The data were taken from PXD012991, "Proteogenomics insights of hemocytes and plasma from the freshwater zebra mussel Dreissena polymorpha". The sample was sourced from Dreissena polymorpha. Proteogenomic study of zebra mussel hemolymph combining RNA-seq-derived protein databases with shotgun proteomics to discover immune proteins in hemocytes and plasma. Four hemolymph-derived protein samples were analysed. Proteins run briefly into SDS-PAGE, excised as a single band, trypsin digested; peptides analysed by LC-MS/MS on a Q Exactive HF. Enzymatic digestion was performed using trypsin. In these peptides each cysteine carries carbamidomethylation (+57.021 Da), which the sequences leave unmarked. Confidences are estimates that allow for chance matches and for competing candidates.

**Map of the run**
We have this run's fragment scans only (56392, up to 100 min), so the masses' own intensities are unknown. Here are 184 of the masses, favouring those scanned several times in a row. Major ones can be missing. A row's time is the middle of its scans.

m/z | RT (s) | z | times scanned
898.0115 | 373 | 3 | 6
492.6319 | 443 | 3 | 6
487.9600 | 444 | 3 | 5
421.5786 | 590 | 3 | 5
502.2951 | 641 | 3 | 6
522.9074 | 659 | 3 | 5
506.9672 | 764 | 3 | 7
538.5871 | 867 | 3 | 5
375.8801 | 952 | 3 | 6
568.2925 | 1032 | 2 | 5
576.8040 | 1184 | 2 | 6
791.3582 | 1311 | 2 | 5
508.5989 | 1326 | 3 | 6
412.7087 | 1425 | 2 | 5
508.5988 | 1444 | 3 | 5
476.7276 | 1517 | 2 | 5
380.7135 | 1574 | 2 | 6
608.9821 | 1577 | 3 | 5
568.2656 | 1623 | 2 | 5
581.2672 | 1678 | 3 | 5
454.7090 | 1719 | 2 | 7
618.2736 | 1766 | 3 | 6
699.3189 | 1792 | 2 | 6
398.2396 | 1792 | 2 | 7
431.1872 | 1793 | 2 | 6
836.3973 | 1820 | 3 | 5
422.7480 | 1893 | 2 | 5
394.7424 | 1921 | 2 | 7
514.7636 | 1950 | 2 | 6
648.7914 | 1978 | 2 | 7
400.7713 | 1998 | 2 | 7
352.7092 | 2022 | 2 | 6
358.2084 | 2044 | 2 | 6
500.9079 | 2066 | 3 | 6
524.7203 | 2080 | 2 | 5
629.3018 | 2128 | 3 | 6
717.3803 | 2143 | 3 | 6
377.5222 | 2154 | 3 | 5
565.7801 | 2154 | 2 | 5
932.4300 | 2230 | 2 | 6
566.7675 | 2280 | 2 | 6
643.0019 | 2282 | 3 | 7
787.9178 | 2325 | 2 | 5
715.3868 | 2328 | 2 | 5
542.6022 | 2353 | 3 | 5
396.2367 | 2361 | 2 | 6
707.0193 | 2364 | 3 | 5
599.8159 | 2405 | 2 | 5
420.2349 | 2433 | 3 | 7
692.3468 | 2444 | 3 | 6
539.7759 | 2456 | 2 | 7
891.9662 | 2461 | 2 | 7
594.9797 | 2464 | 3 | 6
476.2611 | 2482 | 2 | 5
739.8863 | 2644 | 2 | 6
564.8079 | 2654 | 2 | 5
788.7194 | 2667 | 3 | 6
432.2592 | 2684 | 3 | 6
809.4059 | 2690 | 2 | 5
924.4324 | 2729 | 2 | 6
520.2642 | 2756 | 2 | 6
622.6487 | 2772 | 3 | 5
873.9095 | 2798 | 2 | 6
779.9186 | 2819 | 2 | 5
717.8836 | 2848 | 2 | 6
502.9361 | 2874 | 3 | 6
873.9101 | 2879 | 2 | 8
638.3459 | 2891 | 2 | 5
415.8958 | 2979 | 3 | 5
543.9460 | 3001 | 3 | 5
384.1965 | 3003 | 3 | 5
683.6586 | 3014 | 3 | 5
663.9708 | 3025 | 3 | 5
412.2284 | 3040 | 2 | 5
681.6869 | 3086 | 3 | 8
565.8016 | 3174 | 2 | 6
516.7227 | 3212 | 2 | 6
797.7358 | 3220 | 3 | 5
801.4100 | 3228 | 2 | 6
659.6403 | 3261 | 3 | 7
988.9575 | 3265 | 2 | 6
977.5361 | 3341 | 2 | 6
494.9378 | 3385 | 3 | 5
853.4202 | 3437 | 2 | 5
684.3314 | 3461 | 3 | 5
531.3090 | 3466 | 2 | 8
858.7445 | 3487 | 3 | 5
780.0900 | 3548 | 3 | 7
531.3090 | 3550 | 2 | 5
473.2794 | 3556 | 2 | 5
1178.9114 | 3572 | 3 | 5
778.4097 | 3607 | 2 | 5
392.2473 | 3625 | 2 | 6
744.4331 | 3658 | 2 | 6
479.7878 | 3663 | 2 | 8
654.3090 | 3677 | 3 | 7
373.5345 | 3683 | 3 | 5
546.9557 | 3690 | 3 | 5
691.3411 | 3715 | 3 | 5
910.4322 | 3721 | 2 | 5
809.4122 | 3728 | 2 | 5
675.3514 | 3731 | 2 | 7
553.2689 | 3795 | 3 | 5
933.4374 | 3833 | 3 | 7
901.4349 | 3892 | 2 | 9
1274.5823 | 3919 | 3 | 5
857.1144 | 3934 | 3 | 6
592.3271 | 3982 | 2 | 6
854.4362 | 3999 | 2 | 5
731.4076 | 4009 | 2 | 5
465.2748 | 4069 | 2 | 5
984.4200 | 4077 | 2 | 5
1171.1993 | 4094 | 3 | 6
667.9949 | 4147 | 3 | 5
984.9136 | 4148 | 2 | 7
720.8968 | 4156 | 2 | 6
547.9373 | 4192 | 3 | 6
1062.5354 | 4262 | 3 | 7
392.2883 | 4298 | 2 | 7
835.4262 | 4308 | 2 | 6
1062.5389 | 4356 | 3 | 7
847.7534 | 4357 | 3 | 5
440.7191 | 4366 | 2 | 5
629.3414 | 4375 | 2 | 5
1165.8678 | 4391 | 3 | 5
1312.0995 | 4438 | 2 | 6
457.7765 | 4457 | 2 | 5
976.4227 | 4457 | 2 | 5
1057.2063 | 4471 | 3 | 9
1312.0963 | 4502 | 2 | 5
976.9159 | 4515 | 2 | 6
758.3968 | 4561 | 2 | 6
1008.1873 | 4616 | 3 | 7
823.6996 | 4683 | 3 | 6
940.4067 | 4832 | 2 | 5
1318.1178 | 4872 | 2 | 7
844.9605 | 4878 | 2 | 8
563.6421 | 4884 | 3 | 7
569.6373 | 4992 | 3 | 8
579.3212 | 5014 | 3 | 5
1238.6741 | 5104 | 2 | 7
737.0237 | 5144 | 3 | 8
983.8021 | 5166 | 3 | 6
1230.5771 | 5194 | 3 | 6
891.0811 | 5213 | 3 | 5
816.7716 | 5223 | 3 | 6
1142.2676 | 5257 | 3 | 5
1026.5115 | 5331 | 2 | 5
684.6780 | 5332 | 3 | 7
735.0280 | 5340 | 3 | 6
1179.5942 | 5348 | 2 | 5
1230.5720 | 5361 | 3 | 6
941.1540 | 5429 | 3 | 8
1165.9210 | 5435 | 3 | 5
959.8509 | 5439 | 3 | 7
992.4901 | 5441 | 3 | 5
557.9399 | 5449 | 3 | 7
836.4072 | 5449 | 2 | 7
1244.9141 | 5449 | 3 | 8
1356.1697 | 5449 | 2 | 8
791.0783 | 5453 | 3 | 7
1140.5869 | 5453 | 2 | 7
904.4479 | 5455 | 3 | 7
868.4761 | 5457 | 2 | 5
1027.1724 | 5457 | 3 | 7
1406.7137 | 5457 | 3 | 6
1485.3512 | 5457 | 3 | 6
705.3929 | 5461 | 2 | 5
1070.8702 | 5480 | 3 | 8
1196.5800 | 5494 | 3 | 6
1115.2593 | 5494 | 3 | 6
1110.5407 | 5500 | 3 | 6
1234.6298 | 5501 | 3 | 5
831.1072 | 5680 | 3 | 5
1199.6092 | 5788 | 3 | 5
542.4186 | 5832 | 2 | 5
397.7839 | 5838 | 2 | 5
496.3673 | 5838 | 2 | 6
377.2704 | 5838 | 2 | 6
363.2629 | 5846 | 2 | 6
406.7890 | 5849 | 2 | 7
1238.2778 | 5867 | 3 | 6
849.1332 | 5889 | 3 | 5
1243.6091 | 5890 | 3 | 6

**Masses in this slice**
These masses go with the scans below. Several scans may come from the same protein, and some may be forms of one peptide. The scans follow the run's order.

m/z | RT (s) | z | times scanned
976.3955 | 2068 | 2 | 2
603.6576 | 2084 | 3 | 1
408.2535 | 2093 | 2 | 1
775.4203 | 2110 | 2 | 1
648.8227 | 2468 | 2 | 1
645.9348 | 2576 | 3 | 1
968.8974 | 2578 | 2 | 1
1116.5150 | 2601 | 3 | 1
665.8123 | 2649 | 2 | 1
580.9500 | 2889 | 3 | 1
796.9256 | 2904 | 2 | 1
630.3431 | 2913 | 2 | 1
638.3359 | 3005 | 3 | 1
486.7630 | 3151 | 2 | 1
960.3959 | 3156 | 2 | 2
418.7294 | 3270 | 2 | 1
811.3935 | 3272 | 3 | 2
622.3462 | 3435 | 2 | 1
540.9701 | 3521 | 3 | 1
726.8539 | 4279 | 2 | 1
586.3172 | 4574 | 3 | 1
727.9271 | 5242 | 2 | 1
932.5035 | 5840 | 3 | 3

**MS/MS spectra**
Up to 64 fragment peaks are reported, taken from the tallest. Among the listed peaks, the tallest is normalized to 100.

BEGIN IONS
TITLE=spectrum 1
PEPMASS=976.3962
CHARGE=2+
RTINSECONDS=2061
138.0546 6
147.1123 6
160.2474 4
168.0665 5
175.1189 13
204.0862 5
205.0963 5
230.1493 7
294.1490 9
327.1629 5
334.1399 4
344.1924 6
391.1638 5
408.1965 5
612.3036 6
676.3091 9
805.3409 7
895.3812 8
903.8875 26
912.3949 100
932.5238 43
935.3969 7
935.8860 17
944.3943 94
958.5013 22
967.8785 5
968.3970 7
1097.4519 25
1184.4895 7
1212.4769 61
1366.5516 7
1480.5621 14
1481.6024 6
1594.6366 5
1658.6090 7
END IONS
Proposed sequence: FGEDAERYEDM(+15.99)ANNM(+15.99)K, almost certain, 99%
Source protein: 14-3-3 domain-containing protein (DPMN_086258, A0A9D3YH81)
Peak assignments: y1 (147.1123), y2 (294.1490), y3 (408.1965), b2 (205.0963), b3 (334.1399), b7 (805.3409), b8 (968.3970), b9 (1097.4519), b10 (1212.4769), b14 (1658.6090), y2-CH4SO (230.1493), y3-CH4SO (344.1924), y3-NH3 (391.1638), y6-CH4SO (676.3091), b12-CH4SO (1366.5516), b14-CH4SO (1594.6366), a10 (1184.4895), p-CH4SO++ (944.3943), p-NH3++ (967.8785)

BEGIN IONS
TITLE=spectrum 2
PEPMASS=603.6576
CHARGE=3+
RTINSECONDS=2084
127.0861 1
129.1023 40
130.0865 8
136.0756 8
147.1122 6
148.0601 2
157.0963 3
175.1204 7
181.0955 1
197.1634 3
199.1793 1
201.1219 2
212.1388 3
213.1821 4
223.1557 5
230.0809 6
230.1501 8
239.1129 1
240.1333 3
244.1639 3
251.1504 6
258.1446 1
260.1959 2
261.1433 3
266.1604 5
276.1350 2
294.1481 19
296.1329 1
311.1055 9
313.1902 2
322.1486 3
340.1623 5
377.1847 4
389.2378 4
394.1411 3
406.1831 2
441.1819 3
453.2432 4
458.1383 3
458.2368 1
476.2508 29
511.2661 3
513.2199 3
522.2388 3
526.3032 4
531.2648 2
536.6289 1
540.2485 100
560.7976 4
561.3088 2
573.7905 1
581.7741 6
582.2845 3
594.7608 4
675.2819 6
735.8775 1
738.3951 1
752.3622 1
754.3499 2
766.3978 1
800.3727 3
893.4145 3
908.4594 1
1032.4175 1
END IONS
Proposed sequence: TTHLITKEEMVHKLE, highly likely, 90%
Source protein: PCI domain-containing protein (DPMN_026575, A0A9D4LRE2)
Peak assignments: y1 (148.0601), y2 (261.1433), y3 (389.2378), y4 (526.3032), y5++ (313.1902), b3 (340.1623), b4 (453.2432), y6-H2O (738.3951), b3-H2O (322.1486), b13-NH3++ (766.3978)

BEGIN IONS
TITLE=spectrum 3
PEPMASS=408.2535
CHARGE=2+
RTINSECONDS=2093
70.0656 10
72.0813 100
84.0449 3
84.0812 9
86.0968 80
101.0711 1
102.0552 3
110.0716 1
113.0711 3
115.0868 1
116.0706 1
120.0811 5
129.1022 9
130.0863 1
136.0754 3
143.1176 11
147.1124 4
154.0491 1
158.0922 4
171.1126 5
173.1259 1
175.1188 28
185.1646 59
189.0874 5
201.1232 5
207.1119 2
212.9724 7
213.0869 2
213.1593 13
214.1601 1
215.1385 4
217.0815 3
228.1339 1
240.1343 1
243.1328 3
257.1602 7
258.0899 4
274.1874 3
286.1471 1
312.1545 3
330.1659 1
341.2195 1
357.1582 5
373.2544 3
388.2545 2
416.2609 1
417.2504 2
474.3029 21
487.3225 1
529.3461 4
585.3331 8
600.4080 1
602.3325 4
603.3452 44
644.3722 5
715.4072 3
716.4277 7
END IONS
Proposed sequence: VLETVVR, almost certain, 99%
Source protein: PCI domain-containing protein (DPMN_026575, A0A9D4LRE2)
Peak assignments: y1 (175.1188), y2 (274.1874), y3 (373.2544), y4 (474.3029), y5 (603.3452), y6 (716.4277), b2 (213.1593), y1-NH3 (158.0922), y2-NH3 (257.1602), y5-H2O (585.3331), a2 (185.1646), internal-TV (201.1232), internal-LE-CO (215.1385), internal-LE (243.1328), internal-ETV-H2O (312.1545), internal-ETV (330.1659), imm(V) (72.0813), imm(E-H2O) (84.0449), imm(L/I) (86.0968), imm(E) (102.0552), b2 isotope (214.1601)

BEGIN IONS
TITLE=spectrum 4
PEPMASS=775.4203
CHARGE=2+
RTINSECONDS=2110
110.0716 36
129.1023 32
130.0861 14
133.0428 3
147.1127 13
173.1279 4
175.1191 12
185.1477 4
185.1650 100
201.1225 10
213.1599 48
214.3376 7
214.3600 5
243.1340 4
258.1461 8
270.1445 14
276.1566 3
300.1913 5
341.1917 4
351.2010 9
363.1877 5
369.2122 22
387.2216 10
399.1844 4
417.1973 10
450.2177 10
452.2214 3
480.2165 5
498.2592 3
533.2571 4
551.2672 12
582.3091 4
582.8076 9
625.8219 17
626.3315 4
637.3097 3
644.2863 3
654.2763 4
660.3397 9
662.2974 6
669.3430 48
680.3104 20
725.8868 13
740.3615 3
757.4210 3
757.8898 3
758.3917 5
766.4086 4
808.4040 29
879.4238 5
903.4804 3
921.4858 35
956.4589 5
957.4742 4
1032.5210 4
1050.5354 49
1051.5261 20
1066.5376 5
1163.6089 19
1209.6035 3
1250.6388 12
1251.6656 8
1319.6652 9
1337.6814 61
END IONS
Proposed sequence: VISSIELKETSSEK, almost certain, 99%
Source protein: 14-3-3 domain-containing protein (DPMN_086258, A0A9D3YH81)
Peak assignments: y1 (147.1127), y2 (276.1566), y3 (363.1877), y4 (450.2177), y5 (551.2672), y6 (680.3104), y7 (808.4040), y8 (921.4858), y9 (1050.5354), y10 (1163.6089), y10++ (582.3091), y11 (1250.6388), y11++ (625.8219), y12 (1337.6814), y12++ (669.3430), y13++ (725.8868), b2 (213.1599), b3 (300.1913), b4 (387.2216), y1-H2O (129.1023), y1-NH3 (130.0861), y2-H2O (258.1461), y5-H2O (533.2571), y6-H2O (662.2974), y8-H2O (903.4804), y9-H2O (1032.5210), y12-H2O (1319.6652), y12-H2O++ (660.3397), b4-H2O (369.2122), a2 (185.1650), p-H2O++ (766.4086), internal-IS-CO (173.1279), internal-IS (201.1225), internal-IE (243.1340), internal-SSIE (417.1973)

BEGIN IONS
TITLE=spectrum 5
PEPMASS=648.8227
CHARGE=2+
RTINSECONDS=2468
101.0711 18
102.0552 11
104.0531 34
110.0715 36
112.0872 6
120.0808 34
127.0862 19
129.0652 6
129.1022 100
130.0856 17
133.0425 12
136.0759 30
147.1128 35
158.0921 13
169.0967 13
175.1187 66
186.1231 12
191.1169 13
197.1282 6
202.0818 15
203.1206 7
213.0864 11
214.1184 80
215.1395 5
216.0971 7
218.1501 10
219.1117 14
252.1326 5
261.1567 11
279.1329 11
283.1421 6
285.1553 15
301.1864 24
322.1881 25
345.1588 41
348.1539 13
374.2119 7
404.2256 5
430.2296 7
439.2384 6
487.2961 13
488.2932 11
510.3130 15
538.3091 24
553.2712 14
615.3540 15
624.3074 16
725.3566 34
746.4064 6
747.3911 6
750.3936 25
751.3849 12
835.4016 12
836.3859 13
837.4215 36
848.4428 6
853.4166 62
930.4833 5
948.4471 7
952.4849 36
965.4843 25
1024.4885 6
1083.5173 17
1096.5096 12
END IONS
Proposed sequence: VNMVQTASQYR, almost certain, 99%
Source protein: protein-tyrosine-phosphatase (DPMN_066464, A0A9D3YZ09)
Peak assignments: y1 (175.1187), y4 (553.2712), y5 (624.3074), y6 (725.3566), y7 (853.4166), y8 (952.4849), y9 (1083.5173), b2 (214.1184), b3 (345.1588), y1-NH3 (158.0921), y7-H2O (835.4016), y7-NH3 (836.3859), a2 (186.1231), imm(Q) (101.0711), imm(M) (104.0531), imm(R-NH3) (112.0872), imm(Y) (136.0759)

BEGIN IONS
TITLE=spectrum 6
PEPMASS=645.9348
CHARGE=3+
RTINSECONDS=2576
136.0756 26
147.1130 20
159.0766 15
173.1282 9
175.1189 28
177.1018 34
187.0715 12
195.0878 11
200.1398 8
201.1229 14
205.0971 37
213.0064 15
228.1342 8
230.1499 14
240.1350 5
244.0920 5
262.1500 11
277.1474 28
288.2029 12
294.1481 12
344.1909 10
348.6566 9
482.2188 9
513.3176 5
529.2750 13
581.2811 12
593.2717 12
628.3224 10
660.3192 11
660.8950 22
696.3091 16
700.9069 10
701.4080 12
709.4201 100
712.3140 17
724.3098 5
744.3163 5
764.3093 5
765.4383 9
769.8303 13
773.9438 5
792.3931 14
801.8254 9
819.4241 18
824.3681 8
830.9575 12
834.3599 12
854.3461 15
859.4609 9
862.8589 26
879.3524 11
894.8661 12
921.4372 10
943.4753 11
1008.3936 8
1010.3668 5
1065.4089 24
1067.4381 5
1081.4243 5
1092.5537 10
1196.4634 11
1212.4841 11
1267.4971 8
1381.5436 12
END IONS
Relative to scan 1, this peptide measures about 16.00 Da lighter. The peaks in common include scan 1's b2, b10, y1 and y2.
Proposed sequence: FGEDAERYEDMANNM(+15.99)K, almost certain, 99%
Source protein: 14-3-3 domain-containing protein (DPMN_086258, A0A9D3YH81)
Peak assignments: y1 (147.1130), y2 (294.1481), y5 (593.2717), y6 (724.3098), y12++ (744.3163), y13++ (801.8254), y15++ (894.8661), b2 (205.0971), b10 (1212.4841), y2-CH4SO (230.1499), y3-CH4SO (344.1909), y5-CH4SO (529.2750), y12-CH4SO++ (712.3140), y13-CH4SO++ (769.8303), y15-CH4SO++ (862.8589), a2 (177.1018), imm(Y) (136.0756)

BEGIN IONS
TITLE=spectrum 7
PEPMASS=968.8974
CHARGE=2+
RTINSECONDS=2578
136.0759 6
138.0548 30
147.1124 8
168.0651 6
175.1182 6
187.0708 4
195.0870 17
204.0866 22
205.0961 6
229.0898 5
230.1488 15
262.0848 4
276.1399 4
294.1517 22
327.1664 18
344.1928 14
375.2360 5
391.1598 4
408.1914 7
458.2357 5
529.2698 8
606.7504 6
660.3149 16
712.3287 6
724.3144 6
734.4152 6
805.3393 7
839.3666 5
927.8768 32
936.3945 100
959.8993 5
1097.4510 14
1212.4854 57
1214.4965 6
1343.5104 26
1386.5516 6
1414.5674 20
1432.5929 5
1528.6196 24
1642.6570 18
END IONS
Proposed sequence: FGEDAERYEDMANNM(+15.99)K at M+1, almost certain, 99%
Source protein: 14-3-3 domain-containing protein (DPMN_086258, A0A9D3YH81)
Peak assignments: y1 (147.1124), y2 (294.1517), y3 (408.1914), y6 (724.3144), b2 (205.0961), b7 (805.3393), b9 (1097.4510), b10 (1212.4854), b10++ (606.7504), b11 (1343.5104), b12 (1414.5674), b13 (1528.6196), b14 (1642.6570), y2-CH4SO (230.1488), y2-H2O (276.1399), y3-CH4SO (344.1928), y3-NH3 (391.1598), y4-CH4SO (458.2357), y6-CH4SO (660.3149), p-CH4SO++ (936.3945), p-NH3++ (959.8993), internal-GE (187.0708), internal-NM(+15.99) (262.0848), imm(Y) (136.0759)

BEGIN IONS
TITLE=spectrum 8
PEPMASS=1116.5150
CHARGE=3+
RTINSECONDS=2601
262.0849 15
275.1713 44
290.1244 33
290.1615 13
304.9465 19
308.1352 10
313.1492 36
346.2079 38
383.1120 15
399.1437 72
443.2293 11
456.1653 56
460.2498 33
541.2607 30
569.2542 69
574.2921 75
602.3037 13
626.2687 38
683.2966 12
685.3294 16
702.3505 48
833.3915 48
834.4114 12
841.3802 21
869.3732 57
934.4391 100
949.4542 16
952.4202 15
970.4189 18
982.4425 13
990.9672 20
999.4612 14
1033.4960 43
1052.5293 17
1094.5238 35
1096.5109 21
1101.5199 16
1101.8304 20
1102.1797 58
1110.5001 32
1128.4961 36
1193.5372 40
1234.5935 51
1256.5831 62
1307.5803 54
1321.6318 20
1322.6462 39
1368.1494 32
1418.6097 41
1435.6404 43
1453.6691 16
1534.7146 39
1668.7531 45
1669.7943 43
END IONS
Proposed sequence: NVSYDVRLTVGHKPCSECEVN(+0.98)KHCVSDR at M+1, less likely, 35%; or NVSYDVRLTVGHKPCSECEVNKHCVSDR at M+2, less likely, 20%; or N(+0.98)VSYDVRLTVGHKPCSECEVNKHCVSDR at M+1, less likely, 5%; or VQKNYNVDKCDDELLTIDVNHEYHNDR at M+1, less likely, 5%
Source protein: receptor protein-tyrosine kinase (DPMN_079518, A0A9D4BT18), if the peptide is right
Peak assignments (best match): b7 (834.4114), p-NH3+++ (1110.5001)

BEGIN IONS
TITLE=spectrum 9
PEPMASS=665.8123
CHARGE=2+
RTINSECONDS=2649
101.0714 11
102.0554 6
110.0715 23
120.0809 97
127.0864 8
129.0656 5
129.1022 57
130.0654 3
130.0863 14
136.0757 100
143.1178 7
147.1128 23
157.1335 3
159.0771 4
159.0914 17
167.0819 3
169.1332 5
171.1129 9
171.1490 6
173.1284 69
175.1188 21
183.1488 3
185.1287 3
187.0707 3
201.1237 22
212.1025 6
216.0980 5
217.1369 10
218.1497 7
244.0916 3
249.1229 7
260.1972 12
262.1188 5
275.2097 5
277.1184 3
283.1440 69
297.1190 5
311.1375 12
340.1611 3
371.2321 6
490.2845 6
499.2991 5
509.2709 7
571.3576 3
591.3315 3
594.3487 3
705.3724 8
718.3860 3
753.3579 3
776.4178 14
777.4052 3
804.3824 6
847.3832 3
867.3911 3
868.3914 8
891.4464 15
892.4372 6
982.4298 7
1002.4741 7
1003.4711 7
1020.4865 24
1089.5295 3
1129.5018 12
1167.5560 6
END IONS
Proposed sequence: YFEDANTTELK, almost certain, 99%
Source protein: PCI domain-containing protein (DPMN_026575, A0A9D4LRE2)
Peak assignments: y1 (147.1128), y2 (260.1972), y4 (490.2845), y5 (591.3315), y6 (705.3724), y7 (776.4178), y8 (891.4464), y9 (1020.4865), y10 (1167.5560), b2 (311.1375), y1-H2O (129.1022), y1-NH3 (130.0863), y3-H2O (371.2321), y9-H2O (1002.4741), y9-NH3 (1003.4711), a2 (283.1440), internal-DA-CO (159.0771), internal-DA (187.0707), internal-NT (216.0980), internal-FE-CO (249.1229), internal-FE (277.1184), imm(E) (102.0554), imm(F) (120.0809), imm(Y) (136.0757)

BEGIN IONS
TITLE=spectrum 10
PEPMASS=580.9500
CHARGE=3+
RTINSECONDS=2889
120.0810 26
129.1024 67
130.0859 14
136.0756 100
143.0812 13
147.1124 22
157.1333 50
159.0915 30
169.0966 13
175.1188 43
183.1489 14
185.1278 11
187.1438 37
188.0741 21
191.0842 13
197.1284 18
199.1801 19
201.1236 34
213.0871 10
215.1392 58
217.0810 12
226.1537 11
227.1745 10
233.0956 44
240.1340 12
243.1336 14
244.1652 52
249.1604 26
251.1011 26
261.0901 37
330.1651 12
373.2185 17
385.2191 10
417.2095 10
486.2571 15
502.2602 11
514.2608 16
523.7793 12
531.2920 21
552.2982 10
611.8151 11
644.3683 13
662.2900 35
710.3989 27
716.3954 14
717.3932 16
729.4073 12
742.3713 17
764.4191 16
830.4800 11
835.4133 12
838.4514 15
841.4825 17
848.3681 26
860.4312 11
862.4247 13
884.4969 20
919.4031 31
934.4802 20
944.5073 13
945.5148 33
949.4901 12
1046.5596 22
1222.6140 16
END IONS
Proposed sequence: MEVDYSSTVDEKIPK, highly likely, 90%
Source protein: PCI domain-containing protein (DPMN_026575, A0A9D4LRE2)
Peak assignments: y1 (147.1124), y2 (244.1652), y6 (729.4073), y10++ (552.2982), b2 (261.0901), y1-H2O (129.1024), y1-NH3 (130.0859), y2-H2O (226.1537), a2 (233.0956), internal-DEKI (486.2571), imm(Y) (136.0756)

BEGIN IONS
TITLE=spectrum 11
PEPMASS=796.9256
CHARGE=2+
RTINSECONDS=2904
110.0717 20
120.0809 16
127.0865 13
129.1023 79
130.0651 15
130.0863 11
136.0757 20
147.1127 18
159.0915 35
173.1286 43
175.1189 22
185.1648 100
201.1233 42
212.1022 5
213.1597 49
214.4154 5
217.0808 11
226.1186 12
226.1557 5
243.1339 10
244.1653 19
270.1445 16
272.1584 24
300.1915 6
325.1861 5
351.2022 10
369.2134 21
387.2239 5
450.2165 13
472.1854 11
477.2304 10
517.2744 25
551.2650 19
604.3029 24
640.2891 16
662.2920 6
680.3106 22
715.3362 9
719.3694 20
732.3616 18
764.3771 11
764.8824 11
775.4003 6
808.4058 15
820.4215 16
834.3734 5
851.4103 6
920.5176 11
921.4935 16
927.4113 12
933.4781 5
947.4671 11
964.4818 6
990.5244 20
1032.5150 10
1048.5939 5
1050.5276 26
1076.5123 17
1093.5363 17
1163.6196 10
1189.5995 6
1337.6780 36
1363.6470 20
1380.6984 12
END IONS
Compared with scan 4, the neutral mass is about 43.01 Da heavier. Recurring here: scan 4's b2, b3, b4, y1, y4, y5 and y6. Moved by the same mass: that scan's y7 to 851.4103, y9 to 1093.5363.
Proposed sequence: VISSIELK(+43.01)ETSSEK, highly likely, 85%
Source protein: 14-3-3 domain-containing protein (DPMN_086258, A0A9D3YH81)
Peak assignments: y1 (147.1127), y4 (450.2165), y5 (551.2650), y6 (680.3106), y7 (851.4103), y9 (1093.5363), b2 (213.1597), b3 (300.1915), b4 (387.2239), y1-H2O (129.1023), y1-NH3 (130.0863), y6-H2O (662.2920), y8-NH3 (947.4671), y9-NH3 (1076.5123), y10-NH3 (1189.5995), y12-NH3 (1363.6470), b4-H2O (369.2134), a2 (185.1648)

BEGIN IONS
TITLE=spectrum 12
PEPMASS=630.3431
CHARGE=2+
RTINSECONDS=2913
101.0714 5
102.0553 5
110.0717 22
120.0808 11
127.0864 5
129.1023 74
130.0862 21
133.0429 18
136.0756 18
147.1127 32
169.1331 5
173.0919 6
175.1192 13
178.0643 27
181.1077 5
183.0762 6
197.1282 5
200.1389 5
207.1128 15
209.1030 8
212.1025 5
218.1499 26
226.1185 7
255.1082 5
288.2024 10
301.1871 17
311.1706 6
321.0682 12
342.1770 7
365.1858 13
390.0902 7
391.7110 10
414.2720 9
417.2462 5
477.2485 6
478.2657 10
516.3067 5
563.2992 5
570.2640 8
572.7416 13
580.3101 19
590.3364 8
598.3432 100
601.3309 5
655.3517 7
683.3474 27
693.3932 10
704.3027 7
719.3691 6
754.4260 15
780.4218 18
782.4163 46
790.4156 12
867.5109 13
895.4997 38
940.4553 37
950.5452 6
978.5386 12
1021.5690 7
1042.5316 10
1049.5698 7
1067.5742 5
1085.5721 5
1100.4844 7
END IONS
Proposed sequence: (+42.01)-ADRANLVLM(+15.99)AK, almost certain, 99%
Source protein: 14-3-3 domain-containing protein (DPMN_086258, A0A9D3YH81)
Peak assignments: y1 (147.1127), y2 (218.1499), y3 (365.1858), y4 (478.2657), y9++ (516.3067), b5 (570.2640), b6 (683.3474), b6++ (342.1770), b7 (782.4163), b7++ (391.7110), b8 (895.4997), b9 (1042.5316), y1-H2O (129.1023), y1-NH3 (130.0862), y2-H2O (200.1389), y3-CH4SO (301.1871), y4-CH4SO (414.2720), b9-CH4SO (978.5386), b10-CH4SO (1049.5698), a6 (655.3517), a7 (754.4260), p-CH4SO++ (598.3432)

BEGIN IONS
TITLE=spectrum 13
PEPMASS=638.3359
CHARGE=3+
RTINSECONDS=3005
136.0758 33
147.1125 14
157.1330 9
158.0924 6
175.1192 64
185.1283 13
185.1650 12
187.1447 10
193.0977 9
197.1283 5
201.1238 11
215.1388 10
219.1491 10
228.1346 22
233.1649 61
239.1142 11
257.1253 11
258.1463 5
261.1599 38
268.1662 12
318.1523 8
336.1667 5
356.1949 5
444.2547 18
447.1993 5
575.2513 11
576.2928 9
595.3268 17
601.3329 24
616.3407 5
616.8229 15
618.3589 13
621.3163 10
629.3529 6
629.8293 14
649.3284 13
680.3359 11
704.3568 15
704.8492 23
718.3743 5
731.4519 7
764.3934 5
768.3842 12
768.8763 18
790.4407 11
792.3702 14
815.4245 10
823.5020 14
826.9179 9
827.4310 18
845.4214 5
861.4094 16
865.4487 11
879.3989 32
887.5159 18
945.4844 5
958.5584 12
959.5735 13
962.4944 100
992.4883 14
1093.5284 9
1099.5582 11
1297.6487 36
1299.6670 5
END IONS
Proposed sequence: IFVQQPTHPTYPSLER, almost certain, 99%
Source protein: K Homology domain-containing protein (DPMN_015638, A0A9D4ND08)
Peak assignments: y1 (175.1192), y5 (601.3329), y6 (764.3934), y7 (865.4487), y8 (962.4944), y9 (1099.5582), y11 (1297.6487), y11++ (649.3284), y14++ (826.9179), b2 (261.1599), b5 (616.3407), y1-NH3 (158.0924), y8-NH3 (945.4844), y12-H2O++ (704.3568), y12-NH3++ (704.8492), y13-H2O++ (768.3842), y13-NH3++ (768.8763), a2 (233.1649), internal-SL (201.1238), internal-VQ (228.1346), internal-TH (239.1142), internal-QQ (257.1253), internal-PTH (336.1667), internal-VQQ (356.1949), imm(Y) (136.0758)

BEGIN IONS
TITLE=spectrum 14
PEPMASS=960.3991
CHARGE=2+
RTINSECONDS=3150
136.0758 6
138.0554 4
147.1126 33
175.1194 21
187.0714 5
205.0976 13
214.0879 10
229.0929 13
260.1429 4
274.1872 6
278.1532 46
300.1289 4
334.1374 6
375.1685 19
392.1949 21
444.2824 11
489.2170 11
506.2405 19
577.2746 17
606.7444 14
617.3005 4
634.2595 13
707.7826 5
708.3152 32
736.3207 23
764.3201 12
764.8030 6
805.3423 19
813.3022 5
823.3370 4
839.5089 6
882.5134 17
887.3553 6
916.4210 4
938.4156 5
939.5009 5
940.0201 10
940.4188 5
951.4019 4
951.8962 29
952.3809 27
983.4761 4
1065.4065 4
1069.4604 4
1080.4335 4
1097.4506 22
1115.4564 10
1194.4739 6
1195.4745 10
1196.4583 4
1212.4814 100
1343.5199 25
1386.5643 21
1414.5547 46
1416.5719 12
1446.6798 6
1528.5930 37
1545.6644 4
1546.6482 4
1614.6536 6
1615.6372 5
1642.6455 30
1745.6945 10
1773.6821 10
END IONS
Relative to scan 6, this peptide measures about 16.00 Da lighter. Recurring here: that scan's b2, b10 and y1. Shifted by that mass, divided by the ion's charge: scan 6's y2 to 278.1532, y5 to 577.2746, y6 to 708.3152, y12++ to 736.3207.
Proposed sequence: FGEDAERYEDMANNMK, almost certain, 98%
Source protein: 14-3-3 domain-containing protein (DPMN_086258, A0A9D3YH81)
Peak assignments: y1 (147.1126), y2 (278.1532), y3 (392.1949), y4 (506.2405), y5 (577.2746), y6 (708.3152), y7 (823.3370), y8 (952.3809), y9 (1115.4564), y12++ (736.3207), b2 (205.0976), b3 (334.1374), b7 (805.3423), b9 (1097.4506), b10 (1212.4814), b10++ (606.7444), b11 (1343.5199), b12 (1414.5547), b12++ (707.7826), b13 (1528.5930), b13++ (764.8030), b14 (1642.6455), b15 (1773.6821), b15++ (887.3553), y2-H2O (260.1429), y3-NH3 (375.1685), y4-NH3 (489.2170), b9-NH3 (1080.4335), b10-H2O (1194.4739), b14-NH3++ (813.3022), a9 (1069.4604), a12 (1386.5643), a14 (1614.6536), a15 (1745.6945), p-H2O++ (951.4019), p-NH3++ (951.8962), internal-GE (187.0714), internal-NN (229.0929), internal-ANN (300.1289), imm(Y) (136.0758)

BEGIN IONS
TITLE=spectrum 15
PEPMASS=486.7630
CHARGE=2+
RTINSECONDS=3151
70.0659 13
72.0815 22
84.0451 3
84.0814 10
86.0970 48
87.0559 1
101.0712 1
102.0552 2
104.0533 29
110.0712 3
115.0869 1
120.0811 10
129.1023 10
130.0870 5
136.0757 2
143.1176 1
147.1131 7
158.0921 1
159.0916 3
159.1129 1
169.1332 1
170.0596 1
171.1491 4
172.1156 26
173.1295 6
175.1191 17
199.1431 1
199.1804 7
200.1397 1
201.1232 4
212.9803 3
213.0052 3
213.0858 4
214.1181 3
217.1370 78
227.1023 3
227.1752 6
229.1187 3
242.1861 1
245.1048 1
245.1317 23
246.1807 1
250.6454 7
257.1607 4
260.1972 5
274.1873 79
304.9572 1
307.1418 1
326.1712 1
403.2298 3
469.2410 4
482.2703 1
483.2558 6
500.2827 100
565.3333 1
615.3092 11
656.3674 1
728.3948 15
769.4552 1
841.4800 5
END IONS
Proposed sequence: MLIDPEVR, almost certain, 99%
Source protein: non-specific serine/threonine protein kinase (DPMN_135117, A0A9D4FYK3)
Peak assignments: y1 (175.1191), y2 (274.1873), y3 (403.2298), y4 (500.2827), y4++ (250.6454), y5 (615.3092), y6 (728.3948), y7 (841.4800), b2 (245.1317), y1-NH3 (158.0921), y2-NH3 (257.1607), y4-H2O (482.2703), y4-NH3 (483.2558), a2 (217.1370), internal-LI-CO (199.1804), internal-ID-CO (201.1232), internal-DP (213.0858), internal-PE (227.1023), internal-LI (227.1752), internal-ID (229.1187), internal-IDP (326.1712), imm(P) (70.0659), imm(V) (72.0815), imm(E-H2O) (84.0451), imm(L/I) (86.0970), imm(E) (102.0552), imm(M) (104.0533)

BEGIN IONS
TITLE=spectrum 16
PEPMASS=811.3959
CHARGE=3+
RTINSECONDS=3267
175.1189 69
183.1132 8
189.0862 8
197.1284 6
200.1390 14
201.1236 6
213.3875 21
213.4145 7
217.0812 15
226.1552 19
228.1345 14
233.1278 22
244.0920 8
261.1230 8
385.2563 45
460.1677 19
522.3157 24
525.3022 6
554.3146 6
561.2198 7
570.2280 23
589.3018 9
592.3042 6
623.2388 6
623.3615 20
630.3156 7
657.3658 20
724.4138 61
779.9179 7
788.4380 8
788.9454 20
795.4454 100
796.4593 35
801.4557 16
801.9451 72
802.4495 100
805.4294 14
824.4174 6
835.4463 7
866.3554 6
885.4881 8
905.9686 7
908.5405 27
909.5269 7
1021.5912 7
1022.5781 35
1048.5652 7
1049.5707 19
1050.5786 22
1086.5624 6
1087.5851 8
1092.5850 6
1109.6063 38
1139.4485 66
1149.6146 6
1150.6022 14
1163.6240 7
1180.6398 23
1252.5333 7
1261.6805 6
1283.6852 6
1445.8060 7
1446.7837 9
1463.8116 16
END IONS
Proposed sequence: SEQDYKDASDIASNLATTHPIR, almost certain, 99%
Source protein: 14-3-3 domain-containing protein (DPMN_086258, A0A9D3YH81)
Peak assignments: y1 (175.1189), y3 (385.2563), y4 (522.3157), y5 (623.3615), y6 (724.4138), y7 (795.4454), y8 (908.5405), y9 (1022.5781), y10 (1109.6063), y11 (1180.6398), b2 (217.0812), b4 (460.1677), b5 (623.2388), b7 (866.3554), b10 (1139.4485), b10++ (570.2280), b11 (1252.5333), y10-NH3 (1092.5850), y11-NH3 (1163.6240), b10-H2O++ (561.2198), a2 (189.0862), internal-NL-CO (200.1390), internal-NL (228.1345), internal-QD (244.0920)

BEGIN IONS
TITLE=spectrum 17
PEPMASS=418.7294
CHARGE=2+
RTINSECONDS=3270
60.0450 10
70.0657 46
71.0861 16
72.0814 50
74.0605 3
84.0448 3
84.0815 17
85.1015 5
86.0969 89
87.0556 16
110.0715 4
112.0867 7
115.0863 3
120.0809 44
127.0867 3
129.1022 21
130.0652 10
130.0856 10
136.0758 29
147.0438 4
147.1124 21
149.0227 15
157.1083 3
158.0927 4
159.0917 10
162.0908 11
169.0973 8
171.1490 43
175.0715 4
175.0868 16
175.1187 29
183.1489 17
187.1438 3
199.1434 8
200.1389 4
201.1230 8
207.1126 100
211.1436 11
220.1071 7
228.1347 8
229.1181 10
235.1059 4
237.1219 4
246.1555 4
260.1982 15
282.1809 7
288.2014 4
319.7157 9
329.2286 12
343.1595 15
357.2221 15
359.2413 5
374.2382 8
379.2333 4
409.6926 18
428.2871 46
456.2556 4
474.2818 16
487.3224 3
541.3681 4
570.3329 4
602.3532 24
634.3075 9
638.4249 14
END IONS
Proposed sequence: SFDLNLK, highly likely, 95%
Source protein: protein-tyrosine-phosphatase (DPMN_066464, A0A9D3YZ09)
Peak assignments: y1 (147.1124), y2 (260.1982), y3 (374.2382), y4 (487.3224), y5 (602.3532), b2 (235.1059), y1-H2O (129.1022), y1-NH3 (130.0856), a1 (60.0450), a2 (207.1126), internal-DLN (343.1595), imm(K-NH3) (84.0815), imm(L/I) (86.0969), imm(N) (87.0556), imm(F) (120.0809)

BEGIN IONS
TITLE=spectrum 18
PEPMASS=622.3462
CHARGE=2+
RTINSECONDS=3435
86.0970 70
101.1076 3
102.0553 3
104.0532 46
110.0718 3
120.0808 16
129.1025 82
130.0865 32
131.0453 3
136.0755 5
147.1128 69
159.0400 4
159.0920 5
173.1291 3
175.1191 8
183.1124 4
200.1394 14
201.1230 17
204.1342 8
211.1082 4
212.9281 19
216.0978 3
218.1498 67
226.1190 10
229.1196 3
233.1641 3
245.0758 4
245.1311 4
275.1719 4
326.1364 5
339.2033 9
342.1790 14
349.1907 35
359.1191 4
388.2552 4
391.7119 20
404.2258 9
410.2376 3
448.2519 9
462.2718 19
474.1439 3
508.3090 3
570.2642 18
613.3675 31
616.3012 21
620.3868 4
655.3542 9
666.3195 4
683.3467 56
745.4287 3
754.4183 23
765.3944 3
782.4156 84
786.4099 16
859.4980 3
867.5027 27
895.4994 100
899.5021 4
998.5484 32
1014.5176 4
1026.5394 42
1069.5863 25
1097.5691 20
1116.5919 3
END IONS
Against scan 12, this peptide measures about 15.99 Da lighter. Recurring here: scan 12's b5, b6, b6++, b7, b7++, b8, y1 and y2. Shifted by that mass, divided by the ion's charge: scan 12's b9 to 1026.5394, y3 to 349.1907, y4 to 462.2718, y9++ to 508.3090.
Proposed sequence: (+42.01)-ADRANLVLMAK, almost certain, 99%
Source protein: 14-3-3 domain-containing protein (DPMN_086258, A0A9D3YH81)
Peak assignments: y1 (147.1128), y2 (218.1498), y3 (349.1907), y4 (462.2718), y9++ (508.3090), b5 (570.2642), b6 (683.3467), b6++ (342.1790), b7 (782.4156), b7++ (391.7119), b8 (895.4994), b8++ (448.2519), b9 (1026.5394), b10 (1097.5691), y1-H2O (129.1025), y1-NH3 (130.0865), y2-H2O (200.1394), y2-NH3 (201.1230), b6-NH3 (666.3195), b7-NH3 (765.3944), a6 (655.3542), a7 (754.4183), a8 (867.5027), a9 (998.5484), a10 (1069.5863), internal-LM (245.1311), imm(L/I) (86.0970), imm(K) (101.1076), imm(M) (104.0532)

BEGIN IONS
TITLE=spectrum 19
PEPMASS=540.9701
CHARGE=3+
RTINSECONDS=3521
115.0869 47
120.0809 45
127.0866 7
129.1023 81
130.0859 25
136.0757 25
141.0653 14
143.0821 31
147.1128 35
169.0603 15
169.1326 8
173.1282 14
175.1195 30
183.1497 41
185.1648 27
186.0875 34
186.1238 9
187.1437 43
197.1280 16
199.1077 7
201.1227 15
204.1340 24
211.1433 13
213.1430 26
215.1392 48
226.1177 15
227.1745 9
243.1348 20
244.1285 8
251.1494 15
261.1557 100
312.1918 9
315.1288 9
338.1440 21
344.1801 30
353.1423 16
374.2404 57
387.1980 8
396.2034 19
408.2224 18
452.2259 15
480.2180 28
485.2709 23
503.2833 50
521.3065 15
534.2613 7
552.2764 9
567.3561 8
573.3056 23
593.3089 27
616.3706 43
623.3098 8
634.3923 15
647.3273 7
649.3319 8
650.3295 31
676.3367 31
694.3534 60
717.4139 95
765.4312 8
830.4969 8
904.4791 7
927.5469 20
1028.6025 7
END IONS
Proposed sequence: AAAEHLTPITLELGGK, almost certain, 99%
Source protein: Aldehyde dehydrogenase (DPMN_134845, A0A9D4G2T0)
Peak assignments: y1 (147.1128), y2 (204.1340), y3 (261.1557), y4 (374.2404), y5 (503.2833), y6 (616.3706), y7 (717.4139), y8 (830.4969), y9 (927.5469), y10 (1028.6025), b2 (143.0821), b5 (480.2180), b6 (593.3089), b7 (694.3534), b8++ (396.2034), b9 (904.4791), y1-H2O (129.1023), y1-NH3 (130.0859), y3-NH3 (244.1285), y5-H2O (485.2709), y5-H2O++ (243.1348), b7-H2O (676.3367), b8-H2O++ (387.1980), a2 (115.0869), a3 (186.1238), a5 (452.2259), internal-PI-CO (183.1497), internal-LT-CO (187.1437), internal-LT-H2O (197.1280), internal-TP (199.1077), internal-PI (211.1433), internal-LT (215.1392), internal-HL (251.1494), internal-LTP (312.1918), internal-AEH (338.1440), internal-TLE (344.1801)

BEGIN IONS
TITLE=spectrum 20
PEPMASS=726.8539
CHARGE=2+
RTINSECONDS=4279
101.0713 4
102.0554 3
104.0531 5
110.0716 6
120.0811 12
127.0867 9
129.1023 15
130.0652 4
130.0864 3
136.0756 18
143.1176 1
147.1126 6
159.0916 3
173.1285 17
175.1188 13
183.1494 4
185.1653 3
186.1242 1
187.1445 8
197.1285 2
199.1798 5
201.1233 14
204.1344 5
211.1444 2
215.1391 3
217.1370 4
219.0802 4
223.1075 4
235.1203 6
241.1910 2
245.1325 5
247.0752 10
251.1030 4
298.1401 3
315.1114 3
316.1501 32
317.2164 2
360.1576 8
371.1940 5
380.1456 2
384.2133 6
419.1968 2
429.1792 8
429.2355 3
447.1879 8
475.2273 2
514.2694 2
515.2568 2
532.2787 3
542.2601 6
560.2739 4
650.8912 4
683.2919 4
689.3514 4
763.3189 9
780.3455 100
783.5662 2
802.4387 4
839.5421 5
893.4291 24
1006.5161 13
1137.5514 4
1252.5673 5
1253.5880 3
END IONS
Proposed sequence: SLDMLLPGCYQR, almost certain, 99%
Source protein: Cation efflux protein transmembrane domain-containing protein (DPMN_083760, A0A9D4BI02)
Peak assignments: y1 (175.1188), y5 (683.2919), y6 (780.3455), y7 (893.4291), y8 (1006.5161), y9 (1137.5514), b2 (201.1233), b3 (316.1501), b4 (447.1879), b5 (560.2739), y6-NH3 (763.3189), b3-H2O (298.1401), b4-H2O (429.1792), b5-H2O (542.2601), a2 (173.1285), a4 (419.1968), a5 (532.2787), internal-LP-CO (183.1494), internal-LP (211.1444), internal-ML-CO (217.1370), internal-DM-CO (219.0802), internal-ML (245.1325), internal-DM (247.0752), internal-PGC (315.1114), internal-LDM (360.1576), imm(Q) (101.0713), imm(M) (104.0531), imm(Y) (136.0756)

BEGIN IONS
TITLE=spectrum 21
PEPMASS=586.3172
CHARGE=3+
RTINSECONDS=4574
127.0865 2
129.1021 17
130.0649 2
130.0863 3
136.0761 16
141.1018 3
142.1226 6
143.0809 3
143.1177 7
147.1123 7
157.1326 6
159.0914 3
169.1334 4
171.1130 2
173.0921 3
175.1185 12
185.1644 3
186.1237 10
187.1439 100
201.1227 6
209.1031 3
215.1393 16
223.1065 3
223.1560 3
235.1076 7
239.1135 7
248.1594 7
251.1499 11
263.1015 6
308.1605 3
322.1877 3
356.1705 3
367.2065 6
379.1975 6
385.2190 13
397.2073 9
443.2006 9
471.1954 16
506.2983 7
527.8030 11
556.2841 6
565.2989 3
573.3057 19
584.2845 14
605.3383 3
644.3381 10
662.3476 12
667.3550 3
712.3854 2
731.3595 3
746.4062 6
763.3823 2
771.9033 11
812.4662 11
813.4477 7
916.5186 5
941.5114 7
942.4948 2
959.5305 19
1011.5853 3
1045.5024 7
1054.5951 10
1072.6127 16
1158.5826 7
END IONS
Proposed sequence: TIDFAHLFGSGILHTK, almost certain, 98%
Source protein: PLD phosphodiesterase domain-containing protein (DPMN_088517, A0A9D4KU89)
Peak assignments: y1 (147.1123), y2 (248.1594), y3 (385.2190), y8 (812.4662), y9 (959.5305), y10 (1072.6127), y11++ (605.3383), y14++ (771.9033), b2 (215.1393), y1-H2O (129.1021), y1-NH3 (130.0863), y3-H2O (367.2065), y9-H2O (941.5114), y9-NH3 (942.4948), y10-H2O (1054.5951), y10-H2O++ (527.8030), a2 (187.1439), internal-GI-CO (143.1177), internal-GI (171.1130), internal-AH (209.1031), internal-HL-CO (223.1560), internal-DF-CO (235.1076), internal-HT (239.1135), internal-HL (251.1499), internal-DF (263.1015), internal-AHL (322.1877), internal-FAH (356.1705), internal-DFAH (471.1954)

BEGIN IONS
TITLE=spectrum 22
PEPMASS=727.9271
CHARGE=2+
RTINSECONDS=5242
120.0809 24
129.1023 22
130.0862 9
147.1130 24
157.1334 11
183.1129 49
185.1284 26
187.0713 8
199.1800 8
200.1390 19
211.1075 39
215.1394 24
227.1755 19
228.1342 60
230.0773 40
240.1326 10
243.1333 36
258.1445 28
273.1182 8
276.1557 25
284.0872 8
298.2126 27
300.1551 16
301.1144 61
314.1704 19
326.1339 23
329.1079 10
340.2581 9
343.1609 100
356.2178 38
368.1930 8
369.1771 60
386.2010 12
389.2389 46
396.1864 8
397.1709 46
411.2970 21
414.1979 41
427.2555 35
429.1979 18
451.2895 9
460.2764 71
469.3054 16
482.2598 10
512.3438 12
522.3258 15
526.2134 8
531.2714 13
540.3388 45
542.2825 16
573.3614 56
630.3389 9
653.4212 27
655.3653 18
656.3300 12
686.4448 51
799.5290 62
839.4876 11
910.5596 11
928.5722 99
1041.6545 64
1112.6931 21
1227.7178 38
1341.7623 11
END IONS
Proposed sequence: LNDALEILLALEK, almost certain, 99%
Source protein: PCI domain-containing protein (DPMN_026575, A0A9D4LRE2)
Peak assignments: y1 (147.1130), y2 (276.1557), y3 (389.2389), y4 (460.2764), y5 (573.3614), y6 (686.4448), y7 (799.5290), y8 (928.5722), y9 (1041.6545), y10 (1112.6931), y11 (1227.7178), y12 (1341.7623), b2 (228.1342), b3 (343.1609), b4 (414.1979), b6 (656.3300), y1-H2O (129.1023), y1-NH3 (130.0862), y2-H2O (258.1445), y8-H2O (910.5596), b2-NH3 (211.1075), b3-NH3 (326.1339), b4-H2O (396.1864), b4-NH3 (397.1709), a2 (200.1390), a4 (386.2010), internal-AL-CO (157.1334), internal-AL (185.1284), internal-DA (187.0713), internal-IL-CO (199.1800), internal-LE-CO (215.1394), internal-IL (227.1755), internal-ND (230.0773), internal-LE (243.1333), internal-LLA (298.2126), internal-DAL (300.1551), internal-NDA (301.1144), internal-ALE (314.1704), internal-ILL (340.2581), internal-LEI (356.2178), internal-ILLA (411.2970), internal-ALEI (427.2555), internal-DALE (429.1979), internal-LEIL (469.3054)

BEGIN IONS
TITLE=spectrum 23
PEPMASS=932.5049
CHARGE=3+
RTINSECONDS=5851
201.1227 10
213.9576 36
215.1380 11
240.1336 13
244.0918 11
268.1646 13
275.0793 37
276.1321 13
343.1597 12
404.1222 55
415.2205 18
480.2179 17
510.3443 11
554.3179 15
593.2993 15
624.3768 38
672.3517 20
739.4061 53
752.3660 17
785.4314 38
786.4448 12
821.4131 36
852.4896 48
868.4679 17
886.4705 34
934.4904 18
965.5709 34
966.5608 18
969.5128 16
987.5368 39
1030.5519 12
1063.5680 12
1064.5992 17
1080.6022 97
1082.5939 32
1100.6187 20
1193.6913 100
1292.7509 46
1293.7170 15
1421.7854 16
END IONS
Proposed sequence: ATIEKELTTICNEVLDLIDNHLLK, almost certain, 99%
Source protein: 14-3-3 domain-containing protein (DPMN_086258, A0A9D3YH81)
Peak assignments: y4 (510.3443), y5 (624.3768), y6 (739.4061), y7 (852.4896), y8 (965.5709), y9 (1080.6022), y10 (1193.6913), y11 (1292.7509), y12 (1421.7854), b4 (415.2205), b6 (672.3517), b7 (785.4314), b8 (886.4705), b9 (987.5368), b10 (1100.6187), b13++ (752.3660), y9-NH3 (1063.5680), b3-H2O (268.1646), b8-H2O (868.4679), b9-H2O (969.5128), b10-H2O (1082.5939), internal-TI (215.1380), internal-NE (244.0918), internal-CN (275.0793), internal-NEV (343.1597), internal-CNE (404.1222), internal-IDNH (480.2179)

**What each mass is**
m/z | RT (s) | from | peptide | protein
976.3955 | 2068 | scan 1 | FGEDAERYEDM(+15.99)ANNM(+15.99)K | 14-3-3 domain-containing protein (A0A9D3YH81)
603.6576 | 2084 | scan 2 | TTHLITKEEMVHKLE | PCI domain-containing protein (A0A9D4LRE2)
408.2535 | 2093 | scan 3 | VLETVVR | PCI domain-containing protein (A0A9D4LRE2)
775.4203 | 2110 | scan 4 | VISSIELKETSSEK | 14-3-3 domain-containing protein (A0A9D3YH81)
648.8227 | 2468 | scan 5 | VNMVQTASQYR | protein-tyrosine-phosphatase (A0A9D3YZ09)
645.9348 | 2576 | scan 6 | FGEDAERYEDMANNM(+15.99)K | 14-3-3 domain-containing protein (A0A9D3YH81)
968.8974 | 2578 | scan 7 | FGEDAERYEDMANNM(+15.99)K at M+1 | 14-3-3 domain-containing protein (A0A9D3YH81)
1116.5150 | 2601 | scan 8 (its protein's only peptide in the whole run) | NVSYDVRLTVGHKPCSECEVN(+0.98)KHCVSDR at M+1 (only a guess) | receptor protein-tyrosine kinase (A0A9D4BT18), if the peptide is right (rests on one peptide)
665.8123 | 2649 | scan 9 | YFEDANTTELK | PCI domain-containing protein (A0A9D4LRE2)
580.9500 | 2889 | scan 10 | MEVDYSSTVDEKIPK | PCI domain-containing protein (A0A9D4LRE2)
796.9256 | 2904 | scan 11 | VISSIELK(+43.01)ETSSEK | 14-3-3 domain-containing protein (A0A9D3YH81)
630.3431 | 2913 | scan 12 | (+42.01)-ADRANLVLM(+15.99)AK | 14-3-3 domain-containing protein (A0A9D3YH81)
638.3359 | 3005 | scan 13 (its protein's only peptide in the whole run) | IFVQQPTHPTYPSLER | K Homology domain-containing protein (A0A9D4ND08) (rests on one peptide)
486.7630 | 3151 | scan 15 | MLIDPEVR | non-specific serine/threonine protein kinase (A0A9D4FYK3)
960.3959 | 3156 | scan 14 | FGEDAERYEDMANNMK | 14-3-3 domain-containing protein (A0A9D3YH81)
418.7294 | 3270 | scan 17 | SFDLNLK | protein-tyrosine-phosphatase (A0A9D3YZ09)
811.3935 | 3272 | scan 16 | SEQDYKDASDIASNLATTHPIR | 14-3-3 domain-containing protein (A0A9D3YH81)
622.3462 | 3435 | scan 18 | (+42.01)-ADRANLVLMAK | 14-3-3 domain-containing protein (A0A9D3YH81)
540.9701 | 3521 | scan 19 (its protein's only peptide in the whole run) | AAAEHLTPITLELGGK | Aldehyde dehydrogenase (A0A9D4G2T0) (rests on one peptide)
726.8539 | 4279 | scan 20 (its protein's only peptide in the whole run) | SLDMLLPGCYQR | Cation efflux protein transmembrane domain-containing protein (A0A9D4BI02) (rests on one peptide)
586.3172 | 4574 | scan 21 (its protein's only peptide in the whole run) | TIDFAHLFGSGILHTK | PLD phosphodiesterase domain-containing protein (A0A9D4KU89) (rests on one peptide)
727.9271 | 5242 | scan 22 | LNDALEILLALEK | PCI domain-containing protein (A0A9D4LRE2)
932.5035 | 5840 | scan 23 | ATIEKELTTICNEVLDLIDNHLLK | 14-3-3 domain-containing protein (A0A9D3YH81)

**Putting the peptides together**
- Scans 1, 4, 6, 7, 11, 12, 14, 16, 18 and 23: 5 peptides of 14-3-3 domain-containing protein (DPMN_086258, A0A9D3YH81). These scans cover residues 2-28, 62-75, 85-108 and 150-171 of its 247 residues.
- Scans 2, 3, 9, 10 and 22: 5 peptides of PCI domain-containing protein (DPMN_026575, A0A9D4LRE2). These scans cover residues 13-27, 37-49, 63-69, 210-220 and 440-454 of its 454 residues.
- Scans 5 and 17: 2 peptides of protein-tyrosine-phosphatase (DPMN_066464, A0A9D3YZ09). These scans cover residues 775-785 and 957-963 of its 1083 residues.